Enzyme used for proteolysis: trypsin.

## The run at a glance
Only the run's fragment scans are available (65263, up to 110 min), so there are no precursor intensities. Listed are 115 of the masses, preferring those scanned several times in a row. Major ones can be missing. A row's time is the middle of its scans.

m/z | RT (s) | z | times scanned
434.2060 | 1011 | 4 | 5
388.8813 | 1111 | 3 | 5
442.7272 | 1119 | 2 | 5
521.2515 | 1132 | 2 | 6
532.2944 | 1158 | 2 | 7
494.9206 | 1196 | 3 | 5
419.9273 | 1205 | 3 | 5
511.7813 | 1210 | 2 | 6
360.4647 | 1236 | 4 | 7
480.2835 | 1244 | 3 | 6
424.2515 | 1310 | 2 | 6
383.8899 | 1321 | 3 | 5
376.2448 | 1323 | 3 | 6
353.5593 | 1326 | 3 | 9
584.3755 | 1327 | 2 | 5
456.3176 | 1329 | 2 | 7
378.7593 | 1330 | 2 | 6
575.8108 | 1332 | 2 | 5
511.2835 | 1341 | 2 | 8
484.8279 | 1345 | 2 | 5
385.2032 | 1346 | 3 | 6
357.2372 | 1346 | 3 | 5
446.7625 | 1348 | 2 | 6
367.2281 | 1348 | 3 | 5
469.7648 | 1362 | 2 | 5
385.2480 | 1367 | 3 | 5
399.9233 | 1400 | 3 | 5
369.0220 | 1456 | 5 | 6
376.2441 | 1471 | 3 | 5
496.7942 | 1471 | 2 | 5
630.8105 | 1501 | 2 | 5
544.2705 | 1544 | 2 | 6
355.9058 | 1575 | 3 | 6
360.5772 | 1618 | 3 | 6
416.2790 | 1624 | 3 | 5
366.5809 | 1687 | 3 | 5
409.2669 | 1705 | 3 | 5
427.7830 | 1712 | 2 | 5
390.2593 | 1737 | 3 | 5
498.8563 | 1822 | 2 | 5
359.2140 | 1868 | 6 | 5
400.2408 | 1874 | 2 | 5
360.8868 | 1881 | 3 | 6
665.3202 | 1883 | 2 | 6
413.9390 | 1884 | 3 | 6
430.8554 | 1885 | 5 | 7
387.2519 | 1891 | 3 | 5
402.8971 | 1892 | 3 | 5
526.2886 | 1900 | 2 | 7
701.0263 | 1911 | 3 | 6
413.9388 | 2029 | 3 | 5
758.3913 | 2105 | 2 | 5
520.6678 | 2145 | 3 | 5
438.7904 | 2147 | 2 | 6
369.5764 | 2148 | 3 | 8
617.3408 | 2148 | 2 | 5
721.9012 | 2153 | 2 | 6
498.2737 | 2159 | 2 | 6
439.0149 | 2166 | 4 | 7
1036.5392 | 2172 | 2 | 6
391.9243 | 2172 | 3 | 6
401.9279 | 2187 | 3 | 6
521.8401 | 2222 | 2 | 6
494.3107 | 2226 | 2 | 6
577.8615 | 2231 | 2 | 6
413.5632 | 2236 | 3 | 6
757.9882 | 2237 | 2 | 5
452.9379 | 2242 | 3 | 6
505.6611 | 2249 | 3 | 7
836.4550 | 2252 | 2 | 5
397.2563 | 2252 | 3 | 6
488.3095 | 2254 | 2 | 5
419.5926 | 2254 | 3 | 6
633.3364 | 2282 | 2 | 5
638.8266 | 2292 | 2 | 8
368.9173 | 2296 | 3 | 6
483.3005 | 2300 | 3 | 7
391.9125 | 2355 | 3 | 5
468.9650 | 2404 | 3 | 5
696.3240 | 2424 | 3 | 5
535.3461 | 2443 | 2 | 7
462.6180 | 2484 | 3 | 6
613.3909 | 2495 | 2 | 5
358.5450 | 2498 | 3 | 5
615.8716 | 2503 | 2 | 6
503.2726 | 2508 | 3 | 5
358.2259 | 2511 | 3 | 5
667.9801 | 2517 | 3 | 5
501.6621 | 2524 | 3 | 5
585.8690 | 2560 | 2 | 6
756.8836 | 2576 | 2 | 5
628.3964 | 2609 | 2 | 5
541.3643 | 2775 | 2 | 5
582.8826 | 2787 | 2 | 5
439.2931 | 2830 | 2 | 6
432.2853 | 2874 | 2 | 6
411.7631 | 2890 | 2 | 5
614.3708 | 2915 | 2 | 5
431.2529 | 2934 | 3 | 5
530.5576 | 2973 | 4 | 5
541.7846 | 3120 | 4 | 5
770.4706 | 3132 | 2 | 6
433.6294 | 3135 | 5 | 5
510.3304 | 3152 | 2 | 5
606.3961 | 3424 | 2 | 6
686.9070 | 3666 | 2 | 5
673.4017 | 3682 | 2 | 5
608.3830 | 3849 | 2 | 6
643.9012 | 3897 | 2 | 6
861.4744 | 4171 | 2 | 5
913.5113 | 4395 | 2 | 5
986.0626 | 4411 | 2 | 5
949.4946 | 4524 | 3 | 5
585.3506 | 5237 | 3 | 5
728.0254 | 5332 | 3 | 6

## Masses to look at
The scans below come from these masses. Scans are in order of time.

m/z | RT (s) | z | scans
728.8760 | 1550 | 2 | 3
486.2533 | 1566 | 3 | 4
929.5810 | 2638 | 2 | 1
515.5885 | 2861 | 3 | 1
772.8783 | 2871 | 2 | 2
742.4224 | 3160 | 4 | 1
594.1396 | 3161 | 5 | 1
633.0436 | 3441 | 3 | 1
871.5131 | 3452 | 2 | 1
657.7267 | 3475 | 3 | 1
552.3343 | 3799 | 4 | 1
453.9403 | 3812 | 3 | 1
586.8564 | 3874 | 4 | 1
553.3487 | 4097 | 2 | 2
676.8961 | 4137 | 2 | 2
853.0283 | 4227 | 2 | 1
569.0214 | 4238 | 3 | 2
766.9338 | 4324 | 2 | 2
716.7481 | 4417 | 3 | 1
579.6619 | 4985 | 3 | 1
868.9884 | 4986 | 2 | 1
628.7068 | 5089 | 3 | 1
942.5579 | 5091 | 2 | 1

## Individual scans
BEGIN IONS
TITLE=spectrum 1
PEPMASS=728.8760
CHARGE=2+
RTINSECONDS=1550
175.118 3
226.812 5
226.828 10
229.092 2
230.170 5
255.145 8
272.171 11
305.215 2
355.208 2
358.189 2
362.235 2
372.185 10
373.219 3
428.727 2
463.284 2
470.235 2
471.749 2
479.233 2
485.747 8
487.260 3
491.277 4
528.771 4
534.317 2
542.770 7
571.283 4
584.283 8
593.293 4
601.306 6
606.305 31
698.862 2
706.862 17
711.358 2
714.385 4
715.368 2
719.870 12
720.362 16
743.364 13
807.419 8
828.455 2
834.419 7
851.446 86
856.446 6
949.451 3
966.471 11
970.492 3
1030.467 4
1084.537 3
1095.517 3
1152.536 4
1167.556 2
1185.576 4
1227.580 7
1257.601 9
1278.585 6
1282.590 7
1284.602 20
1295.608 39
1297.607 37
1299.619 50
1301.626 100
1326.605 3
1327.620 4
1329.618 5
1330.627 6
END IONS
Hits:
* (+304.21)-GEDHINNTPR, very strong
Peaks accounted for:
| m/z | ion |
|---|---|
| 175.12 | y1 |
| 229.09 | internal NN |
| 255.15 | y2-NH3 |
| 272.17 | y2 |
| 305.22 | tag ion |
| 355.21 | y3-H2O |
| 362.24 | b1 |
| 373.22 | y3 |
| 428.73 | b5++ |
| 463.28 | a2 |
| 470.24 | y4-NH3 |
| 479.23 | internal HINN |
| 485.75 | b6++ |
| 487.26 | y4 |
| 491.28 | b2 |
| 542.77 | b7++ |
| 584.28 | y5-NH3 |
| 593.29 | b8++ |
| 601.31 | y5 |
| 606.31 | b3 |
| 714.39 | y6 |
| 715.37 | a4 |
| 719.87 | prec-H2O++ |
| 720.36 | prec-NH3++ |
| 743.36 | b4 |
| 828.46 | a5 |
| 834.42 | y7-NH3 |
| 851.45 | y7 |
| 856.45 | b5 |
| 949.45 | y8-NH3 |
| 966.47 | y8 |
| 970.49 | b6 |
| 1084.54 | b7 |
| 1095.52 | y9 |
| 1185.58 | b8 |

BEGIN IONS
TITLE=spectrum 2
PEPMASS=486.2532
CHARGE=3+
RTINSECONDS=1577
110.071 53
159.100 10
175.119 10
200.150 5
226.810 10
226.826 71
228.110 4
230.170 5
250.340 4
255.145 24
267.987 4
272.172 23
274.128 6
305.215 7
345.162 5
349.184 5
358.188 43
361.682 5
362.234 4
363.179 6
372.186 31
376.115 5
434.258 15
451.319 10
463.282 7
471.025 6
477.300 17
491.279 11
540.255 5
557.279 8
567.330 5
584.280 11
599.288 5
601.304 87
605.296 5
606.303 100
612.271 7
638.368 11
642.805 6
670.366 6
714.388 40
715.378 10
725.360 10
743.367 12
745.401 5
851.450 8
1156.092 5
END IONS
Same neutral mass as scan 1, in a different charge state and at about the same time. Recurring here: scan 1's b2, b3, b4, y1, y2, y5, y6 and y7.
Hits:
* (+304.21)-GEDHINNTPR, very strong
Peaks accounted for:
| m/z | ion |
|---|---|
| 110.07 | imm. H |
| 175.12 | y1 |
| 255.15 | y2-NH3 |
| 272.17 | y2 |
| 305.22 | tag ion |
| 349.18 | y6-NH3++ |
| 362.23 | b1 |
| 363.18 | b4-H2O++ |
| 372.19 | b4++ |
| 463.28 | a2 |
| 491.28 | b2 |
| 584.28 | y5-NH3 |
| 601.30 | y5 |
| 606.30 | b3 |
| 714.39 | y6 |
| 725.36 | b4-H2O |
| 743.37 | b4 |
| 851.45 | y7 |

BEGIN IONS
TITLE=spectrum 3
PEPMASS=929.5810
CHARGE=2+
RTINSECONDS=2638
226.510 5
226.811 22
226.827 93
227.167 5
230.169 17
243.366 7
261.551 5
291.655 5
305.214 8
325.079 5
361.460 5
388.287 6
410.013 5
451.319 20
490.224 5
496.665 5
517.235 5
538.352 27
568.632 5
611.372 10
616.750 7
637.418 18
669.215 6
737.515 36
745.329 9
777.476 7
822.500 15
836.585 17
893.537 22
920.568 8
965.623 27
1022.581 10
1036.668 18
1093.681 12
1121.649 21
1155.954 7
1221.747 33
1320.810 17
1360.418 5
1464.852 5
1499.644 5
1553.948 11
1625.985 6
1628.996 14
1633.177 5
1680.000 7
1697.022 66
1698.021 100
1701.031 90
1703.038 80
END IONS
Hits:
* (+304.21)-K(+304.21)VEAGQVSK(+304.21), very strong
Peaks accounted for:
| m/z | ion |
|---|---|
| 305.21 | tag ion |
| 451.32 | y1 |
| 538.35 | y2 |
| 611.37 | b6++ |
| 637.42 | y3 |
| 737.52 | b1 |
| 822.50 | y5 |
| 836.59 | b2 |
| 893.54 | y6 |
| 920.57 | prec-H2O++ |
| 965.62 | b3 |
| 1022.58 | y7 |
| 1036.67 | b4 |
| 1093.68 | b5 |
| 1121.65 | y8 |
| 1221.75 | b6 |
| 1320.81 | b7 |

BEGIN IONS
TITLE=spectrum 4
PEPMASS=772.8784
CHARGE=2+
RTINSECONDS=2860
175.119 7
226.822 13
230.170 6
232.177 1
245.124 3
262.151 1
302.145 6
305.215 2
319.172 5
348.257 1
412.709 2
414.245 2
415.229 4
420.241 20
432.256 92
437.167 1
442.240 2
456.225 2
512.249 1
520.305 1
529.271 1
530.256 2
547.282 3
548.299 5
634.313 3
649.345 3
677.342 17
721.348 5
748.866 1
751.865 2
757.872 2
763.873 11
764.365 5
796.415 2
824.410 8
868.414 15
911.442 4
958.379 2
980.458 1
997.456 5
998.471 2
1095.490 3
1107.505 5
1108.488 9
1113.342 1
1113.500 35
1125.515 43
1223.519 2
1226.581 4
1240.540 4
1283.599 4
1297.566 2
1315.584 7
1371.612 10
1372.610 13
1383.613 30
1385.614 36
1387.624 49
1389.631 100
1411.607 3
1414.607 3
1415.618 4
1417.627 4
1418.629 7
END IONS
Hits:
* (+304.21)-DQEFSSDLGSR, very strong
Peaks accounted for:
| m/z | ion |
|---|---|
| 175.12 | y1 |
| 245.12 | y2-NH3 |
| 262.15 | y2 |
| 302.15 | y3-NH3 |
| 305.22 | tag ion |
| 319.17 | y3 |
| 414.25 | y4-H2O |
| 415.23 | y4-NH3 |
| 420.24 | b1 |
| 432.26 | y4 |
| 437.17 | internal FSSD |
| 520.31 | a2 |
| 529.27 | y5-H2O |
| 530.26 | y5-NH3 |
| 547.28 | y5 |
| 548.30 | b2 |
| 634.31 | y6 |
| 649.35 | a3 |
| 677.34 | b3 |
| 721.35 | y7 |
| 763.87 | prec-H2O++ |
| 764.37 | prec-NH3++ |
| 796.42 | a4 |
| 824.41 | b4 |
| 868.41 | y8 |
| 911.44 | b5 |
| 980.46 | b6-H2O |
| 997.46 | y9 |
| 998.47 | b6 |
| 1095.49 | b7-H2O |
| 1107.51 | y10-H2O |
| 1108.49 | y10-NH3 |
| 1113.50 | b7 |
| 1125.52 | y10 |
| 1226.58 | b8 |
| 1283.60 | b9 |

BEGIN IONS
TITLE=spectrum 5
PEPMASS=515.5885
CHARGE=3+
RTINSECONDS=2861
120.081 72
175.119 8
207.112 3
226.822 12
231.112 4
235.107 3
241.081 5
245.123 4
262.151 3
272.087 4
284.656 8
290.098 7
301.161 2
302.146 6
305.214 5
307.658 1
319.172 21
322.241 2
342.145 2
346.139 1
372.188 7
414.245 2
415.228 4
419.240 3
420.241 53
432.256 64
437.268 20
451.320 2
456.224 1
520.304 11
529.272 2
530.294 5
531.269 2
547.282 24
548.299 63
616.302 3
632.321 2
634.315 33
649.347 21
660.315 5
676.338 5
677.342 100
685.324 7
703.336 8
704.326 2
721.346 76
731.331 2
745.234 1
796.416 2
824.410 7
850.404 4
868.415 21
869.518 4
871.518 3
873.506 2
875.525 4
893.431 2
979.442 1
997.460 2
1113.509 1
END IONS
Same neutral mass as scan 4, in a different charge state and at about the same time. Recurring here: that scan's y2, y3, y4, y5, y6, y7, y8 and y9.
Hits:
* (+304.21)-DQEFSSDLGSR, very strong
Peaks accounted for:
| m/z | ion |
|---|---|
| 120.08 | imm. F |
| 175.12 | y1 |
| 207.11 | internal FS-CO |
| 235.11 | internal FS |
| 245.12 | y2-NH3 |
| 262.15 | y2 |
| 272.09 | internal SSD-H2O |
| 290.10 | internal SSD |
| 301.16 | y3-H2O |
| 302.15 | y3-NH3 |
| 305.21 | tag ion |
| 319.17 | y3 |
| 414.25 | y4-H2O |
| 415.23 | y4-NH3 |
| 420.24 | b1 |
| 432.26 | y4 |
| 520.30 | a2 |
| 529.27 | y5-H2O |
| 530.29 | b2-H2O |
| 531.27 | b2-NH3 |
| 547.28 | y5 |
| 548.30 | b2 |
| 616.30 | y6-H2O |
| 634.32 | y6 |
| 649.35 | a3 |
| 660.32 | b3-NH3 |
| 677.34 | b3 |
| 703.34 | y7-H2O |
| 704.33 | y7-NH3 |
| 721.35 | y7 |
| 796.42 | a4 |
| 824.41 | b4 |
| 850.40 | y8-H2O |
| 868.42 | y8 |
| 893.43 | b5-H2O |
| 979.44 | y9-H2O |
| 997.46 | y9 |
| 1113.51 | b7 |

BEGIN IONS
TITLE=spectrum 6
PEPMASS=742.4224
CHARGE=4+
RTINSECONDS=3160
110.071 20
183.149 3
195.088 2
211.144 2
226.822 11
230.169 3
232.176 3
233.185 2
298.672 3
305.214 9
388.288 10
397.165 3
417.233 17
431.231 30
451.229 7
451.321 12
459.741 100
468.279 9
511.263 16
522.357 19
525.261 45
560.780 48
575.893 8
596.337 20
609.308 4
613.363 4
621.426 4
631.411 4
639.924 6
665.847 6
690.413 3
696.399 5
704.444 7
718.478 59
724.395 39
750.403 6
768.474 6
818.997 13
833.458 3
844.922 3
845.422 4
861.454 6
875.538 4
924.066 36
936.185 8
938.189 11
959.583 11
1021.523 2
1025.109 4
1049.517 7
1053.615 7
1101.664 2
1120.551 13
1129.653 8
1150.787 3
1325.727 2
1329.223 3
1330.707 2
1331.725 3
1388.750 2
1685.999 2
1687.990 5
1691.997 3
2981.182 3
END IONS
Hits:
* (+304.21)-YQQHGMAPLTQEQK(+304.21)PVAK(+304.21), very strong
Peaks accounted for:
| m/z | ion |
|---|---|
| 110.07 | imm. H |
| 183.15 | internal PL-CO |
| 195.09 | internal HG |
| 211.14 | internal PL |
| 305.21 | tag ion |
| 397.17 | internal HGMA |
| 431.23 | b4++ |
| 451.23 | b5-NH3++ |
| 451.32 | y1 |
| 459.74 | b5++ |
| 468.28 | b1 |
| 522.36 | y2 |
| 525.26 | b6++ |
| 560.78 | b7++ |
| 575.89 | y5++ |
| 596.34 | b2 |
| 609.31 | b8++ |
| 621.43 | y3 |
| 631.41 | y6-NH3++ |
| 639.92 | y6++ |
| 665.85 | b9++ |
| 690.41 | internal EQK(+304.21) |
| 696.40 | a3 |
| 704.44 | y7++ |
| 718.48 | y4 |
| 724.40 | b3 |
| 750.40 | b14+++ |
| 768.47 | y8++ |
| 819.00 | y9++ |
| 833.46 | a4 |
| 844.92 | b12++ |
| 845.42 | b12++ isotope |
| 861.45 | b4 |
| 875.54 | y10++ |
| 924.07 | y11++ |
| 959.58 | y12++ |
| 1021.52 | a6 |
| 1025.11 | y13++ |
| 1049.52 | b6 |
| 1053.62 | y14++ |
| 1120.55 | b7 |
| 1150.79 | y5 |

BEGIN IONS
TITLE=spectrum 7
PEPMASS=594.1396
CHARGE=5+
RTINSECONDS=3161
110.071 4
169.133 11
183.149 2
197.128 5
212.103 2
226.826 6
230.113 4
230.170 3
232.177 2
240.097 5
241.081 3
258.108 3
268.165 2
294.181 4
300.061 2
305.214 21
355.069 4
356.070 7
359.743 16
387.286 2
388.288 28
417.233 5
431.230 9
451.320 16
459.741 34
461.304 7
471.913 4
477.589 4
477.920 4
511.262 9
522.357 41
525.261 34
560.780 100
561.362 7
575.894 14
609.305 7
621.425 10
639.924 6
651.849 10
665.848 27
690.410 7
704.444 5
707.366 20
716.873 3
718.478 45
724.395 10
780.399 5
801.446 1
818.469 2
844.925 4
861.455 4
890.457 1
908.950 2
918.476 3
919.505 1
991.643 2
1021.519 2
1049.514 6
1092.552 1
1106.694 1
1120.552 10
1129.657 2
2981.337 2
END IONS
The same neutral mass as scan 6, in a different charge state and at about the same time. Shared peaks include that scan's b12++, y1, y2, y3, y4, y5++, y6++ and y7++.
Hits:
* (+304.21)-YQQHGMAPLTQEQK(+304.21)PVAK(+304.21), very strong
Peaks accounted for:
| m/z | ion |
|---|---|
| 110.07 | imm. H |
| 169.13 | internal PV-CO |
| 197.13 | internal PV |
| 212.10 | internal TQ-H2O |
| 230.11 | internal TQ |
| 240.10 | internal QE-H2O |
| 258.11 | internal QE |
| 268.17 | internal PVA |
| 305.21 | tag ion |
| 359.74 | y4++ |
| 431.23 | b4++ |
| 451.32 | y1 |
| 459.74 | b5++ |
| 522.36 | y2 |
| 525.26 | b6++ |
| 560.78 | b7++ |
| 575.89 | y5++ |
| 609.31 | b8++ |
| 621.43 | y3 |
| 639.92 | y6++ |
| 665.85 | b9++ |
| 690.41 | internal EQK(+304.21) |
| 704.44 | y7++ |
| 707.37 | b3-NH3 |
| 718.48 | y4 |
| 724.40 | b3 |
| 780.40 | b11++ |
| 818.47 | internal QEQK(+304.21) |
| 844.93 | b12++ |
| 861.46 | b4 |
| 908.95 | b13++ |
| 918.48 | b5 |
| 1021.52 | a6 |
| 1049.51 | b6 |
| 1092.55 | a7 |
| 1120.55 | b7 |

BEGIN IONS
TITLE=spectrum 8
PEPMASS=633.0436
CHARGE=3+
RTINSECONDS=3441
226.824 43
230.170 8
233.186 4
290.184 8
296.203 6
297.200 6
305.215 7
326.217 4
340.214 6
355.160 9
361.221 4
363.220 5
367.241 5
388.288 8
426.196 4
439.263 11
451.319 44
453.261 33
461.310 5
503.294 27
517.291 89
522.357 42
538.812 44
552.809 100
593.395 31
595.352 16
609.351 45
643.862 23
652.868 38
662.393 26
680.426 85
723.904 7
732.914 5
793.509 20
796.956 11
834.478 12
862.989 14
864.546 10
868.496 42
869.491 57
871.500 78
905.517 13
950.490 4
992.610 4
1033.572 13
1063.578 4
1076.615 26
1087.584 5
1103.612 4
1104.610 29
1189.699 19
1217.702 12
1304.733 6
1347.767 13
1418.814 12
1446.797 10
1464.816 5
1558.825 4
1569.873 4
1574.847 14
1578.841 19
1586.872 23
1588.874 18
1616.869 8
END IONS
Hits:
* (+304.21)-RFAPEQAISAAK(+304.21), very strong
Peaks accounted for:
| m/z | ion |
|---|---|
| 297.20 | y3++ |
| 305.22 | tag ion |
| 340.21 | b3++ |
| 355.16 | internal PEQ |
| 426.20 | internal APEQ |
| 451.32 | y1 |
| 453.26 | b5++ |
| 461.31 | b1 |
| 517.29 | b6++ |
| 522.36 | y2 |
| 552.81 | b7++ |
| 593.40 | y3 |
| 609.35 | b8++ |
| 643.86 | b9-H2O++ |
| 652.87 | b9++ |
| 662.39 | b3-NH3 |
| 680.43 | y4 |
| 723.90 | b11++ |
| 793.51 | y5 |
| 864.55 | y6 |
| 905.52 | b5 |
| 992.61 | y7 |
| 1033.57 | b6 |
| 1076.62 | a7 |
| 1087.58 | b7-NH3 |
| 1104.61 | b7 |
| 1189.70 | a8 |
| 1217.70 | b8 |
| 1304.73 | b9 |
| 1418.81 | a11 |
| 1446.80 | b11 |

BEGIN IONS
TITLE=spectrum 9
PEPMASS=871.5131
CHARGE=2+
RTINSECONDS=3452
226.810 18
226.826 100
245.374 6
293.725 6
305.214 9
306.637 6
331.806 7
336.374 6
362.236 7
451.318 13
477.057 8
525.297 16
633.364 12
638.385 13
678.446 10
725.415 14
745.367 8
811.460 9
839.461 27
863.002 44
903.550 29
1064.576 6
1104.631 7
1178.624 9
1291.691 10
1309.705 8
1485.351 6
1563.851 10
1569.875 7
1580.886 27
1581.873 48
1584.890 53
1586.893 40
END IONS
Hits:
* (+304.21)-GYISNPQNLK(+304.21), strong
Peaks accounted for:
| m/z | ion |
|---|---|
| 305.21 | tag ion |
| 362.24 | b1 |
| 451.32 | y1 |
| 525.30 | b2 |
| 638.39 | b3 |
| 678.45 | y3 |
| 725.42 | b4 |
| 811.46 | a5 |
| 839.46 | b5 |
| 863.00 | prec-NH3++ |
| 903.55 | y5 |
| 1064.58 | b7 |
| 1104.63 | y7 |
| 1178.62 | b8 |
| 1291.69 | b9 |

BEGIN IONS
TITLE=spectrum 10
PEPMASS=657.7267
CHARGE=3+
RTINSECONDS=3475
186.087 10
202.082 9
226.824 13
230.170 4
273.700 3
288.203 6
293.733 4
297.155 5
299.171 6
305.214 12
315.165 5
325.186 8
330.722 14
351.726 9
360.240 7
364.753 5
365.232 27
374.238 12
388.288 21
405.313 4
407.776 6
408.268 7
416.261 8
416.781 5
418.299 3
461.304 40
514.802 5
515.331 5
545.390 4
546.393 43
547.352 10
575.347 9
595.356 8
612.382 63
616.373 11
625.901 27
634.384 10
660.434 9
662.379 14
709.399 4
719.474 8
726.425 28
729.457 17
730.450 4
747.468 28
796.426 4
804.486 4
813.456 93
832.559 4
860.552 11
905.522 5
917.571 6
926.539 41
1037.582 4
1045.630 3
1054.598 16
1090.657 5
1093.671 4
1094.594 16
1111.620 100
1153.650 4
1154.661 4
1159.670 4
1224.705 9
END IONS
Hits:
* IK(+304.21)NSIGQLSNPVQIR, very strong
Peaks accounted for:
| m/z | ion |
|---|---|
| 186.09 | internal GQ |
| 202.08 | internal NS |
| 273.70 | b2++ |
| 288.20 | y2 |
| 297.16 | internal NSI-H2O |
| 299.17 | internal IGQ |
| 305.21 | tag ion |
| 315.17 | internal NSI |
| 325.19 | internal PVQ |
| 330.72 | b3++ |
| 365.23 | b4-H2O++ |
| 374.24 | b4++ |
| 416.26 | y3 |
| 514.80 | b7-NH3++ |
| 515.33 | y4 |
| 546.39 | b2 |
| 547.35 | internal K(+304.21)N |
| 595.36 | y5-NH3 |
| 612.38 | y5 |
| 616.37 | internal K(+304.21)NS-H2O |
| 634.38 | internal K(+304.21)NS |
| 660.43 | b3 |
| 709.40 | y6-NH3 |
| 719.47 | a4 |
| 726.43 | y6 |
| 729.46 | b4-H2O |
| 747.47 | b4 |
| 796.43 | y7-NH3 |
| 813.46 | y7 |
| 832.56 | a5 |
| 860.55 | b5 |
| 917.57 | b6 |
| 926.54 | y8 |
| 1037.58 | y9-NH3 |
| 1045.63 | b7 |
| 1054.60 | y9 |
| 1094.59 | y10-NH3 |
| 1111.62 | y10 |
| 1224.71 | y11 |

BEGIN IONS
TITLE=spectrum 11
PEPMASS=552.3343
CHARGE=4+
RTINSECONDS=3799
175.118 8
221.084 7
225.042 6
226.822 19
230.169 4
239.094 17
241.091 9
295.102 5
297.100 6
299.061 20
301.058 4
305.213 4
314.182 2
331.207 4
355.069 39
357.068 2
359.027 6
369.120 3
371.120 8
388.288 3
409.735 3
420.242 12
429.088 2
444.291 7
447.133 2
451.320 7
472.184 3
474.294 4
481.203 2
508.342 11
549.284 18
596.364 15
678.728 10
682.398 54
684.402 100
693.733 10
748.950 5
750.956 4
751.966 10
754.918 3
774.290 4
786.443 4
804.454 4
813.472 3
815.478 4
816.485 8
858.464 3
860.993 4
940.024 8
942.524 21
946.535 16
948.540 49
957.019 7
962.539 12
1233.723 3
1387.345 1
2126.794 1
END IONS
Hits:
* (+304.21)-DELRGLK(+304.21)ENVIVGR, strong
Peaks accounted for:
| m/z | ion |
|---|---|
| 175.12 | y1 |
| 305.21 | tag ion |
| 314.18 | y3-NH3 |
| 331.21 | y3 |
| 409.74 | b4++ |
| 420.24 | b1 |
| 444.29 | y4 |
| 474.29 | b7+++ |
| 549.28 | b2 |
| 596.36 | y13+++ |
| 786.44 | y7 |
| 858.46 | b5-NH3 |

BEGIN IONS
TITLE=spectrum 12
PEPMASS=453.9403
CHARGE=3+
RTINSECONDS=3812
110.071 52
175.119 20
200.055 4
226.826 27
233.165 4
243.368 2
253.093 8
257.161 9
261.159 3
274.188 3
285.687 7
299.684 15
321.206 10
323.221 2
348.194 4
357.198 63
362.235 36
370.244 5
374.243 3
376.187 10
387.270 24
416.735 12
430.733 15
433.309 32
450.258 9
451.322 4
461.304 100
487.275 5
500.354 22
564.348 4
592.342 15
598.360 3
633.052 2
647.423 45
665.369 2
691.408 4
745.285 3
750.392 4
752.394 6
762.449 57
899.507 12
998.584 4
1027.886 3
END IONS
Hits:
* (+304.21)-GVHDFILVR, very strong
Peaks accounted for:
| m/z | ion |
|---|---|
| 110.07 | imm. H |
| 175.12 | y1 |
| 233.17 | internal FI-CO |
| 253.09 | internal HD |
| 257.16 | y2-NH3 |
| 261.16 | internal FI |
| 274.19 | y2 |
| 299.68 | b3++ |
| 348.19 | b4-H2O++ |
| 357.20 | b4++ |
| 362.24 | b1 |
| 370.24 | y3-NH3 |
| 374.24 | internal FIL |
| 376.19 | internal DFI |
| 387.27 | y3 |
| 430.73 | b5++ |
| 433.31 | a2 |
| 450.26 | y7++ |
| 461.30 | b2 |
| 487.28 | b6++ |
| 500.35 | y4 |
| 598.36 | b3 |
| 647.42 | y5 |
| 762.45 | y6 |
| 899.51 | y7 |
| 998.58 | y8 |

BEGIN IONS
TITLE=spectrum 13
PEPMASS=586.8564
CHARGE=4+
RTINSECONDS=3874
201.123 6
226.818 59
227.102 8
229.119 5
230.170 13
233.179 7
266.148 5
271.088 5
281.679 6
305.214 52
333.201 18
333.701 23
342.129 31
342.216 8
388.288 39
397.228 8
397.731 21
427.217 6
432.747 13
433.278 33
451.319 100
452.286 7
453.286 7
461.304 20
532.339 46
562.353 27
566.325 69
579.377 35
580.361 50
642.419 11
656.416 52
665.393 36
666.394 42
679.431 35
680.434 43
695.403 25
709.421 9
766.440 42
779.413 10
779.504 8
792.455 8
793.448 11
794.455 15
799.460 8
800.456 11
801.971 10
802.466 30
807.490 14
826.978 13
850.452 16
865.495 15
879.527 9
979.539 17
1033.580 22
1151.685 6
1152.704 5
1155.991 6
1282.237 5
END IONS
Hits:
* (+304.21)-QVYALK(+304.21)PEDIQK(+304.21), very strong
Peaks accounted for:
| m/z | ion |
|---|---|
| 281.68 | y2-NH3++ |
| 305.21 | tag ion |
| 342.13 | internal PED |
| 451.32 | y1 |
| 532.34 | b2 |
| 562.35 | y2-NH3 |
| 579.38 | y2 |
| 656.42 | b6++ |
| 695.40 | b3 |
| 766.44 | b4 |
| 807.49 | y4 |
| 826.98 | b9++ |
| 879.53 | b5 |
| 1033.58 | y6 |

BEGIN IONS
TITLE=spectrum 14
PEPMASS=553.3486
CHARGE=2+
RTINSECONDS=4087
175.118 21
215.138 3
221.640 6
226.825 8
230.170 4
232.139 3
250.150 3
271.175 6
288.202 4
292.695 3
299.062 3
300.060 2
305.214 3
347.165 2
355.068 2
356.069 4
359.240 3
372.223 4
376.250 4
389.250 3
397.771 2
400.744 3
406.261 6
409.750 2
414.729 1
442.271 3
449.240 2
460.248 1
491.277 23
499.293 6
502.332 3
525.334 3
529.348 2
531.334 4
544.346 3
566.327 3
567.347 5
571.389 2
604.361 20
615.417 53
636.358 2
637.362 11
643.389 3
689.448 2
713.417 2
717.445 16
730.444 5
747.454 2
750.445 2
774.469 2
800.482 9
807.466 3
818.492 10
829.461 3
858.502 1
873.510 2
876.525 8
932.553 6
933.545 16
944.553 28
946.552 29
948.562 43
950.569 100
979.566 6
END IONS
Hits:
* (+304.21)-ADLLTLR, very strong
Peaks accounted for:
| m/z | ion |
|---|---|
| 175.12 | y1 |
| 271.18 | y2-NH3 |
| 288.20 | y2 |
| 305.21 | tag ion |
| 372.22 | y3-NH3 |
| 376.25 | b1 |
| 389.25 | y3 |
| 491.28 | b2 |
| 502.33 | y4 |
| 544.35 | prec-H2O++ |
| 604.36 | b3 |
| 615.42 | y5 |
| 689.45 | a4 |
| 713.42 | y6-NH3 |
| 717.45 | b4 |
| 730.44 | y6 |
| 800.48 | b5-H2O |
| 818.49 | b5 |

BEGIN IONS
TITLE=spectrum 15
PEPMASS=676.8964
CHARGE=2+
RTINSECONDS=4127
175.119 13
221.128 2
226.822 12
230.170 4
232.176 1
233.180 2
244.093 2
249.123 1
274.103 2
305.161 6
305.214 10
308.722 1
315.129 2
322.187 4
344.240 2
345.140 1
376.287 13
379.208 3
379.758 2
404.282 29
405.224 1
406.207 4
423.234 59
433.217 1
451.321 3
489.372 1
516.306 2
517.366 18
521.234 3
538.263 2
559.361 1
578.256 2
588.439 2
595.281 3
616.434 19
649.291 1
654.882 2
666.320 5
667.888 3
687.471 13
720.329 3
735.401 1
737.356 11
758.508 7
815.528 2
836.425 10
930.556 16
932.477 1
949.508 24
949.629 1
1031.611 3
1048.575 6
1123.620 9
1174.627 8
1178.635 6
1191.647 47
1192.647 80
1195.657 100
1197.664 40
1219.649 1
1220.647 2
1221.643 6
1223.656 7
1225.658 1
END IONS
Hits:
* (+304.21)-VLVAAGDTFR, very strong
Peaks accounted for:
| m/z | ion |
|---|---|
| 175.12 | y1 |
| 221.13 | internal TF-CO |
| 244.09 | internal AGD |
| 249.12 | internal TF |
| 274.10 | internal GDT |
| 305.16 | y2-NH3 |
| 305.21 | tag ion |
| 315.13 | internal AAGD |
| 322.19 | y2 |
| 345.14 | internal AGDT |
| 376.29 | a1 |
| 404.28 | b1 |
| 405.22 | y3-H2O |
| 406.21 | y3-NH3 |
| 423.23 | y3 |
| 489.37 | a2 |
| 517.37 | b2 |
| 521.23 | y4-NH3 |
| 538.26 | y4 |
| 578.26 | y5-NH3 |
| 588.44 | a3 |
| 595.28 | y5 |
| 616.43 | b3 |
| 649.29 | y6-NH3 |
| 666.32 | y6 |
| 667.89 | prec-H2O++ |
| 687.47 | b4 |
| 720.33 | y7-NH3 |
| 737.36 | y7 |
| 758.51 | b5 |
| 815.53 | b6 |
| 836.43 | y8 |
| 930.56 | b7 |
| 932.48 | y9-NH3 |
| 949.51 | y9 |
| 1031.61 | b8 |

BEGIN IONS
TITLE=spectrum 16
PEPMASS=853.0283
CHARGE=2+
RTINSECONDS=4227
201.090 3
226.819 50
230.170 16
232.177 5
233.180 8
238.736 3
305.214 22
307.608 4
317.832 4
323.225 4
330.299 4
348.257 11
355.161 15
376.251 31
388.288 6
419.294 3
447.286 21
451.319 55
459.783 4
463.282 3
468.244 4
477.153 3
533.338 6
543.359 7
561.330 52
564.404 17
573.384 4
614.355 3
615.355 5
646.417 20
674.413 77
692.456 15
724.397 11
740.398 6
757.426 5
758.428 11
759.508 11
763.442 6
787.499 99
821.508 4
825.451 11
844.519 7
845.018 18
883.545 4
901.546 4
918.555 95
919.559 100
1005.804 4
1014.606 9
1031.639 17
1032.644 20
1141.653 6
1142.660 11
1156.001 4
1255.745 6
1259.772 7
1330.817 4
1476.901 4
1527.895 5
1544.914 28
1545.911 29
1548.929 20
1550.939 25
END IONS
Hits:
* (+304.21)-AANLLPEQIK(+304.21), very strong
Peaks accounted for:
| m/z | ion |
|---|---|
| 305.21 | tag ion |
| 348.26 | a1 |
| 355.16 | internal PEQ |
| 376.25 | b1 |
| 419.29 | a2 |
| 447.29 | b2 |
| 451.32 | y1 |
| 459.78 | y5++ |
| 468.24 | internal LPEQ |
| 533.34 | a3 |
| 561.33 | b3 |
| 564.40 | y2 |
| 646.42 | a4 |
| 674.41 | b4 |
| 692.46 | y3 |
| 759.51 | a5 |
| 787.50 | b5 |
| 821.51 | y4 |
| 844.52 | prec-NH3++ |
| 918.56 | y5 |
| 919.56 | y5 isotope |
| 1014.61 | y6-NH3 |
| 1031.64 | y6 |
| 1032.64 | y6 isotope |
| 1141.65 | b8 |

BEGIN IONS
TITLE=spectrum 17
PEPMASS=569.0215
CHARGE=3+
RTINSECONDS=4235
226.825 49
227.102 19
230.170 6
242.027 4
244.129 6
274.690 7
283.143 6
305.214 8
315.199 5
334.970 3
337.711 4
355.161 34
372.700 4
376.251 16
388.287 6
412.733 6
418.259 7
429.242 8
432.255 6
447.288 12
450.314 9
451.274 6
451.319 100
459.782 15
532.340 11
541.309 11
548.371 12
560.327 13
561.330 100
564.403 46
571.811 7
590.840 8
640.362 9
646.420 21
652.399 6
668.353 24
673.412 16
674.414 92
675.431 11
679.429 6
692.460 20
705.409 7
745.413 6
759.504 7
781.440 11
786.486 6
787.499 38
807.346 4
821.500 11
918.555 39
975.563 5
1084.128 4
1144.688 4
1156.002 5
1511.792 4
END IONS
The same neutral mass as scan 16, in a different charge state and at about the same time. Recurring here: scan 16's b4, b5, y1, y2, y3, y4, y5 and y5++.
Hits:
* (+304.21)-AANLLPEQIK(+304.21), very strong
Peaks accounted for:
| m/z | ion |
|---|---|
| 227.10 | internal PE |
| 305.21 | tag ion |
| 355.16 | internal PEQ |
| 376.25 | b1 |
| 447.29 | b2 |
| 451.32 | y1 |
| 459.78 | y5++ |
| 561.33 | b3 |
| 564.40 | y2 |
| 646.42 | a4 |
| 674.41 | b4 |
| 675.43 | y3-NH3 |
| 692.46 | y3 |
| 759.50 | a5 |
| 787.50 | b5 |
| 821.50 | y4 |
| 918.56 | y5 |

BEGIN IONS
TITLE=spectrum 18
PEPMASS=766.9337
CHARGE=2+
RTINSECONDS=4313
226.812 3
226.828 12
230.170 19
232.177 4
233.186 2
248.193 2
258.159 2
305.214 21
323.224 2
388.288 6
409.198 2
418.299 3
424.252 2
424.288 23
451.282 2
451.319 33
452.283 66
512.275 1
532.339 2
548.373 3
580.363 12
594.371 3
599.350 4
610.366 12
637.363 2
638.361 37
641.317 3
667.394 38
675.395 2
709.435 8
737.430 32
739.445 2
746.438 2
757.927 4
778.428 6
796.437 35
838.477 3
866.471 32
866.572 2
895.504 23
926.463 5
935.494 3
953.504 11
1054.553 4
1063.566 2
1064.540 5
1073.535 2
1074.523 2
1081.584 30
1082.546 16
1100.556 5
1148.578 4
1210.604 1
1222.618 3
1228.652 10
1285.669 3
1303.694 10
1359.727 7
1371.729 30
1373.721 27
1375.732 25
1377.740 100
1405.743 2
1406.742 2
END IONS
Hits:
* (+304.21)-FWVESEK(+304.21), very strong
Peaks accounted for:
| m/z | ion |
|---|---|
| 305.21 | tag ion |
| 424.29 | a1 |
| 451.32 | y1 |
| 452.28 | b1 |
| 580.36 | y2 |
| 610.37 | a2 |
| 638.36 | b2 |
| 667.39 | y3 |
| 709.44 | a3 |
| 737.43 | b3 |
| 757.93 | prec-H2O++ |
| 778.43 | y4-H2O |
| 796.44 | y4 |
| 838.48 | a4 |
| 866.47 | b4 |
| 895.50 | y5 |
| 935.49 | b5-H2O |
| 953.50 | b5 |
| 1054.55 | a6 |
| 1063.57 | y6-H2O |
| 1064.54 | b6-H2O |
| 1081.58 | y6 |
| 1082.55 | b6 |

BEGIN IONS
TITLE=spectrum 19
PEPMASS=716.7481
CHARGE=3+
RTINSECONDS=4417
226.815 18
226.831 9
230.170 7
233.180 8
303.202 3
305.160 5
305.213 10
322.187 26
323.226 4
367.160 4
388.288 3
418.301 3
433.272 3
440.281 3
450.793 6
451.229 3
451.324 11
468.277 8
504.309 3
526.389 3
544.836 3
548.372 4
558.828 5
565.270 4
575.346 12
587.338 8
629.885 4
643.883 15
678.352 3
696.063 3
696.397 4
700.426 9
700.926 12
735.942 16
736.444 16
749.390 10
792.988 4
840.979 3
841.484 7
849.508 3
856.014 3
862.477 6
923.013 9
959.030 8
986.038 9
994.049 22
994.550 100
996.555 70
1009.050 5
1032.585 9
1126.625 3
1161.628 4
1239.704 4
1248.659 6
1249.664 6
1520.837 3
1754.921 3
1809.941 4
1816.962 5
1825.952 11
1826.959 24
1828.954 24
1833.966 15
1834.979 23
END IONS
Hits:
* (+304.21)-YK(+304.21)SEGLIAINEFR, very strong
Peaks accounted for:
| m/z | ion |
|---|---|
| 305.16 | y2-NH3 |
| 305.21 | tag ion |
| 322.19 | y2 |
| 440.28 | a1 |
| 450.79 | b2++ |
| 451.23 | y3 |
| 468.28 | b1 |
| 558.83 | b4++ |
| 565.27 | y4 |
| 587.34 | b5++ |
| 643.88 | b6++ |
| 678.35 | y5 |
| 700.43 | b7++ |
| 700.93 | b7++ isotope |
| 735.94 | b8++ |
| 736.44 | b8++ isotope |
| 749.39 | y6 |
| 840.98 | y12++ |
| 849.51 | b10++ |
| 862.48 | y7 |
| 1032.59 | y9 |
| 1161.63 | y10 |
| 1248.66 | y11 |
| 1249.66 | y11 isotope |

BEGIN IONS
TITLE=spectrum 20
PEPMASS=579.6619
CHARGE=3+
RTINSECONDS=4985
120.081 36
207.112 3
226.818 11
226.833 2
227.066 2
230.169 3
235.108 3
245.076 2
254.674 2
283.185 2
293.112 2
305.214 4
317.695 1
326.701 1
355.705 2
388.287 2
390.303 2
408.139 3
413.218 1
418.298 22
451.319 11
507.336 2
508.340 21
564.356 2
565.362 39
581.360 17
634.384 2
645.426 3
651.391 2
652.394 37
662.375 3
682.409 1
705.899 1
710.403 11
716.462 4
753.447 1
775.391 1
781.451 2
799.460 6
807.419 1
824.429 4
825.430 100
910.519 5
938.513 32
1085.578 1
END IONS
Hits:
* (+304.21)-LYEDLFSGGK(+304.21), very strong
Peaks accounted for:
| m/z | ion |
|---|---|
| 120.08 | imm. F |
| 207.11 | internal FS-CO |
| 227.07 | internal ED-H2O |
| 235.11 | internal FS |
| 245.08 | internal ED |
| 254.67 | y2++ |
| 283.19 | y3++ |
| 293.11 | internal YE |
| 305.21 | tag ion |
| 317.70 | y4-H2O++ |
| 326.70 | y4++ |
| 390.30 | a1 |
| 408.14 | internal YED |
| 418.30 | b1 |
| 451.32 | y1 |
| 508.34 | y2 |
| 565.36 | y3 |
| 581.36 | b2 |
| 634.38 | y4-H2O |
| 652.39 | y4 |
| 682.41 | a3 |
| 710.40 | b3 |
| 781.45 | y5-H2O |
| 799.46 | y5 |
| 807.42 | b4-H2O |
| 825.43 | b4 |
| 910.52 | a5 |
| 938.51 | b5 |
| 1085.58 | b6 |

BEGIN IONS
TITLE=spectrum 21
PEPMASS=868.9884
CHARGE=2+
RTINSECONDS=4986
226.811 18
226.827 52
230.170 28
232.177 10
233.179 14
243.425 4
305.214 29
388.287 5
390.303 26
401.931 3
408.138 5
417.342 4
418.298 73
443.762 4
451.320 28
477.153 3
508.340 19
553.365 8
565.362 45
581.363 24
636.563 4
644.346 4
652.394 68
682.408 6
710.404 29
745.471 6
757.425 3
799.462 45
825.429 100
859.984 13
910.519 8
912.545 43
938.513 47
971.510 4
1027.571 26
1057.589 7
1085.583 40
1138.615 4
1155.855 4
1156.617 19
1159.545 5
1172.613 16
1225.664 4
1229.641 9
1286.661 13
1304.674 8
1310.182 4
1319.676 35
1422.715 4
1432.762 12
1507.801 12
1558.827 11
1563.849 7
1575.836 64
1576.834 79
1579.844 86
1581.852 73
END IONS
Same neutral mass as scan 20, in a different charge state and at about the same time. Recurring here: that scan's b4, b5, b6, y1, y2, y3, y4 and y5.
Hits:
* (+304.21)-LYEDLFSGGK(+304.21), very strong
Peaks accounted for:
| m/z | ion |
|---|---|
| 305.21 | tag ion |
| 390.30 | a1 |
| 408.14 | internal YED |
| 418.30 | b1 |
| 451.32 | y1 |
| 508.34 | y2 |
| 553.37 | a2 |
| 565.36 | y3 |
| 581.36 | b2 |
| 652.39 | y4 |
| 682.41 | a3 |
| 710.40 | b3 |
| 799.46 | y5 |
| 825.43 | b4 |
| 859.98 | prec-H2O++ |
| 910.52 | a5 |
| 912.55 | y6 |
| 938.51 | b5 |
| 1027.57 | y7 |
| 1057.59 | a6 |
| 1085.58 | b6 |
| 1138.62 | y8-H2O |
| 1156.62 | y8 |
| 1172.61 | b7 |
| 1229.64 | b8 |
| 1286.66 | b9 |
| 1319.68 | y9 |

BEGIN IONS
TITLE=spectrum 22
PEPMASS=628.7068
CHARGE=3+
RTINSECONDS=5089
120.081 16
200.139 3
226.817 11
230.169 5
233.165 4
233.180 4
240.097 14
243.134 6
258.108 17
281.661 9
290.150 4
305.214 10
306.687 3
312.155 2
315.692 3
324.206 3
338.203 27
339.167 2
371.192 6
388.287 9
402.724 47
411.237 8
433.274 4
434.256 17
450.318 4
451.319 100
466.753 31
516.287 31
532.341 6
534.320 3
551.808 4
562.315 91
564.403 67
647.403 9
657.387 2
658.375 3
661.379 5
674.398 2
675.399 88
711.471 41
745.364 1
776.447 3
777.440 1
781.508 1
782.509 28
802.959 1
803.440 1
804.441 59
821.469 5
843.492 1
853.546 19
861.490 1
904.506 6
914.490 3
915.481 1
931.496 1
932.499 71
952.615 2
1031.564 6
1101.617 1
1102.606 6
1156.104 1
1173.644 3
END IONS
Hits:
* (+304.21)-EQIEQVAAFLK(+304.21), very strong
Peaks accounted for:
| m/z | ion |
|---|---|
| 120.08 | imm. F |
| 240.10 | internal EQ-H2O |
| 243.13 | internal IE |
| 258.11 | internal EQ |
| 290.15 | internal AAF |
| 305.21 | tag ion |
| 371.19 | internal QIE |
| 434.26 | b1 |
| 451.32 | y1 |
| 534.32 | a2 |
| 562.32 | b2 |
| 564.40 | y2 |
| 647.40 | a3 |
| 657.39 | b3-H2O |
| 658.38 | b3-NH3 |
| 675.40 | b3 |
| 711.47 | y3 |
| 776.45 | a4 |
| 782.51 | y4 |
| 804.44 | b4 |
| 853.55 | y5 |
| 904.51 | a5 |
| 914.49 | b5-H2O |
| 915.48 | b5-NH3 |
| 932.50 | b5 |
| 952.62 | y6 |
| 1031.56 | b6 |
| 1102.61 | b7 |
| 1173.64 | b8 |

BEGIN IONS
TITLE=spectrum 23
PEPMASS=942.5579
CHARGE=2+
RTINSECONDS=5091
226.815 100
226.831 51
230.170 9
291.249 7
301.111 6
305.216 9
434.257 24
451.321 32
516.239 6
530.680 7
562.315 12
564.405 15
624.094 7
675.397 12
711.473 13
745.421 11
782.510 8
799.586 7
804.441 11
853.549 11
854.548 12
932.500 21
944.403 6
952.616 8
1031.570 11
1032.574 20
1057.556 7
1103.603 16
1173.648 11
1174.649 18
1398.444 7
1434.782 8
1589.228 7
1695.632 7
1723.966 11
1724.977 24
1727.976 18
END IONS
Same neutral mass as scan 22, at another charge and at about the same time. The peaks in common include that scan's b6, b8, y1, y2, y3, y4, y5 and y6.
Hits:
* (+304.21)-EQIEQVAAFLK(+304.21), very strong
Peaks accounted for:
| m/z | ion |
|---|---|
| 305.22 | tag ion |
| 434.26 | b1 |
| 451.32 | y1 |
| 562.32 | b2 |
| 564.41 | y2 |
| 675.40 | b3 |
| 711.47 | y3 |
| 782.51 | y4 |
| 804.44 | b4 |
| 853.55 | y5 |
| 854.55 | y5 isotope |
| 932.50 | b5 |
| 952.62 | y6 |
| 1031.57 | b6 |
| 1173.65 | b8 |

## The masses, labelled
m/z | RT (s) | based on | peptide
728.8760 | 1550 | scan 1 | (+304.21)-GEDHINNTPR
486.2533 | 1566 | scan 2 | (+304.21)-GEDHINNTPR
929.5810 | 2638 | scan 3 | (+304.21)-K(+304.21)VEAGQVSK(+304.21)
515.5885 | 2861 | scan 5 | (+304.21)-DQEFSSDLGSR
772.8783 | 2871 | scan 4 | (+304.21)-DQEFSSDLGSR
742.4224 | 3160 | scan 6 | (+304.21)-YQQHGMAPLTQEQK(+304.21)PVAK(+304.21)
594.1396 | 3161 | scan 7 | (+304.21)-YQQHGMAPLTQEQK(+304.21)PVAK(+304.21)
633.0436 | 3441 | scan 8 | (+304.21)-RFAPEQAISAAK(+304.21)
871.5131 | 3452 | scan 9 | (+304.21)-GYISNPQNLK(+304.21)
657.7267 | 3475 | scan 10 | IK(+304.21)NSIGQLSNPVQIR
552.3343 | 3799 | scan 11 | (+304.21)-DELRGLK(+304.21)ENVIVGR
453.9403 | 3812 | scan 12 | (+304.21)-GVHDFILVR
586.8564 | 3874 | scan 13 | (+304.21)-QVYALK(+304.21)PEDIQK(+304.21)
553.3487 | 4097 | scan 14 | (+304.21)-ADLLTLR
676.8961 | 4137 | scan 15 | (+304.21)-VLVAAGDTFR
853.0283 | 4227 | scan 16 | (+304.21)-AANLLPEQIK(+304.21)
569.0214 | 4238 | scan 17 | (+304.21)-AANLLPEQIK(+304.21)
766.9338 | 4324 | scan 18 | (+304.21)-FWVESEK(+304.21)
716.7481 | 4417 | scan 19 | (+304.21)-YK(+304.21)SEGLIAINEFR
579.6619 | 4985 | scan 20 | (+304.21)-LYEDLFSGGK(+304.21)
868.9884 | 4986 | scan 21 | (+304.21)-LYEDLFSGGK(+304.21)
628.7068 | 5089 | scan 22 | (+304.21)-EQIEQVAAFLK(+304.21)
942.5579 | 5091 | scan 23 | (+304.21)-EQIEQVAAFLK(+304.21)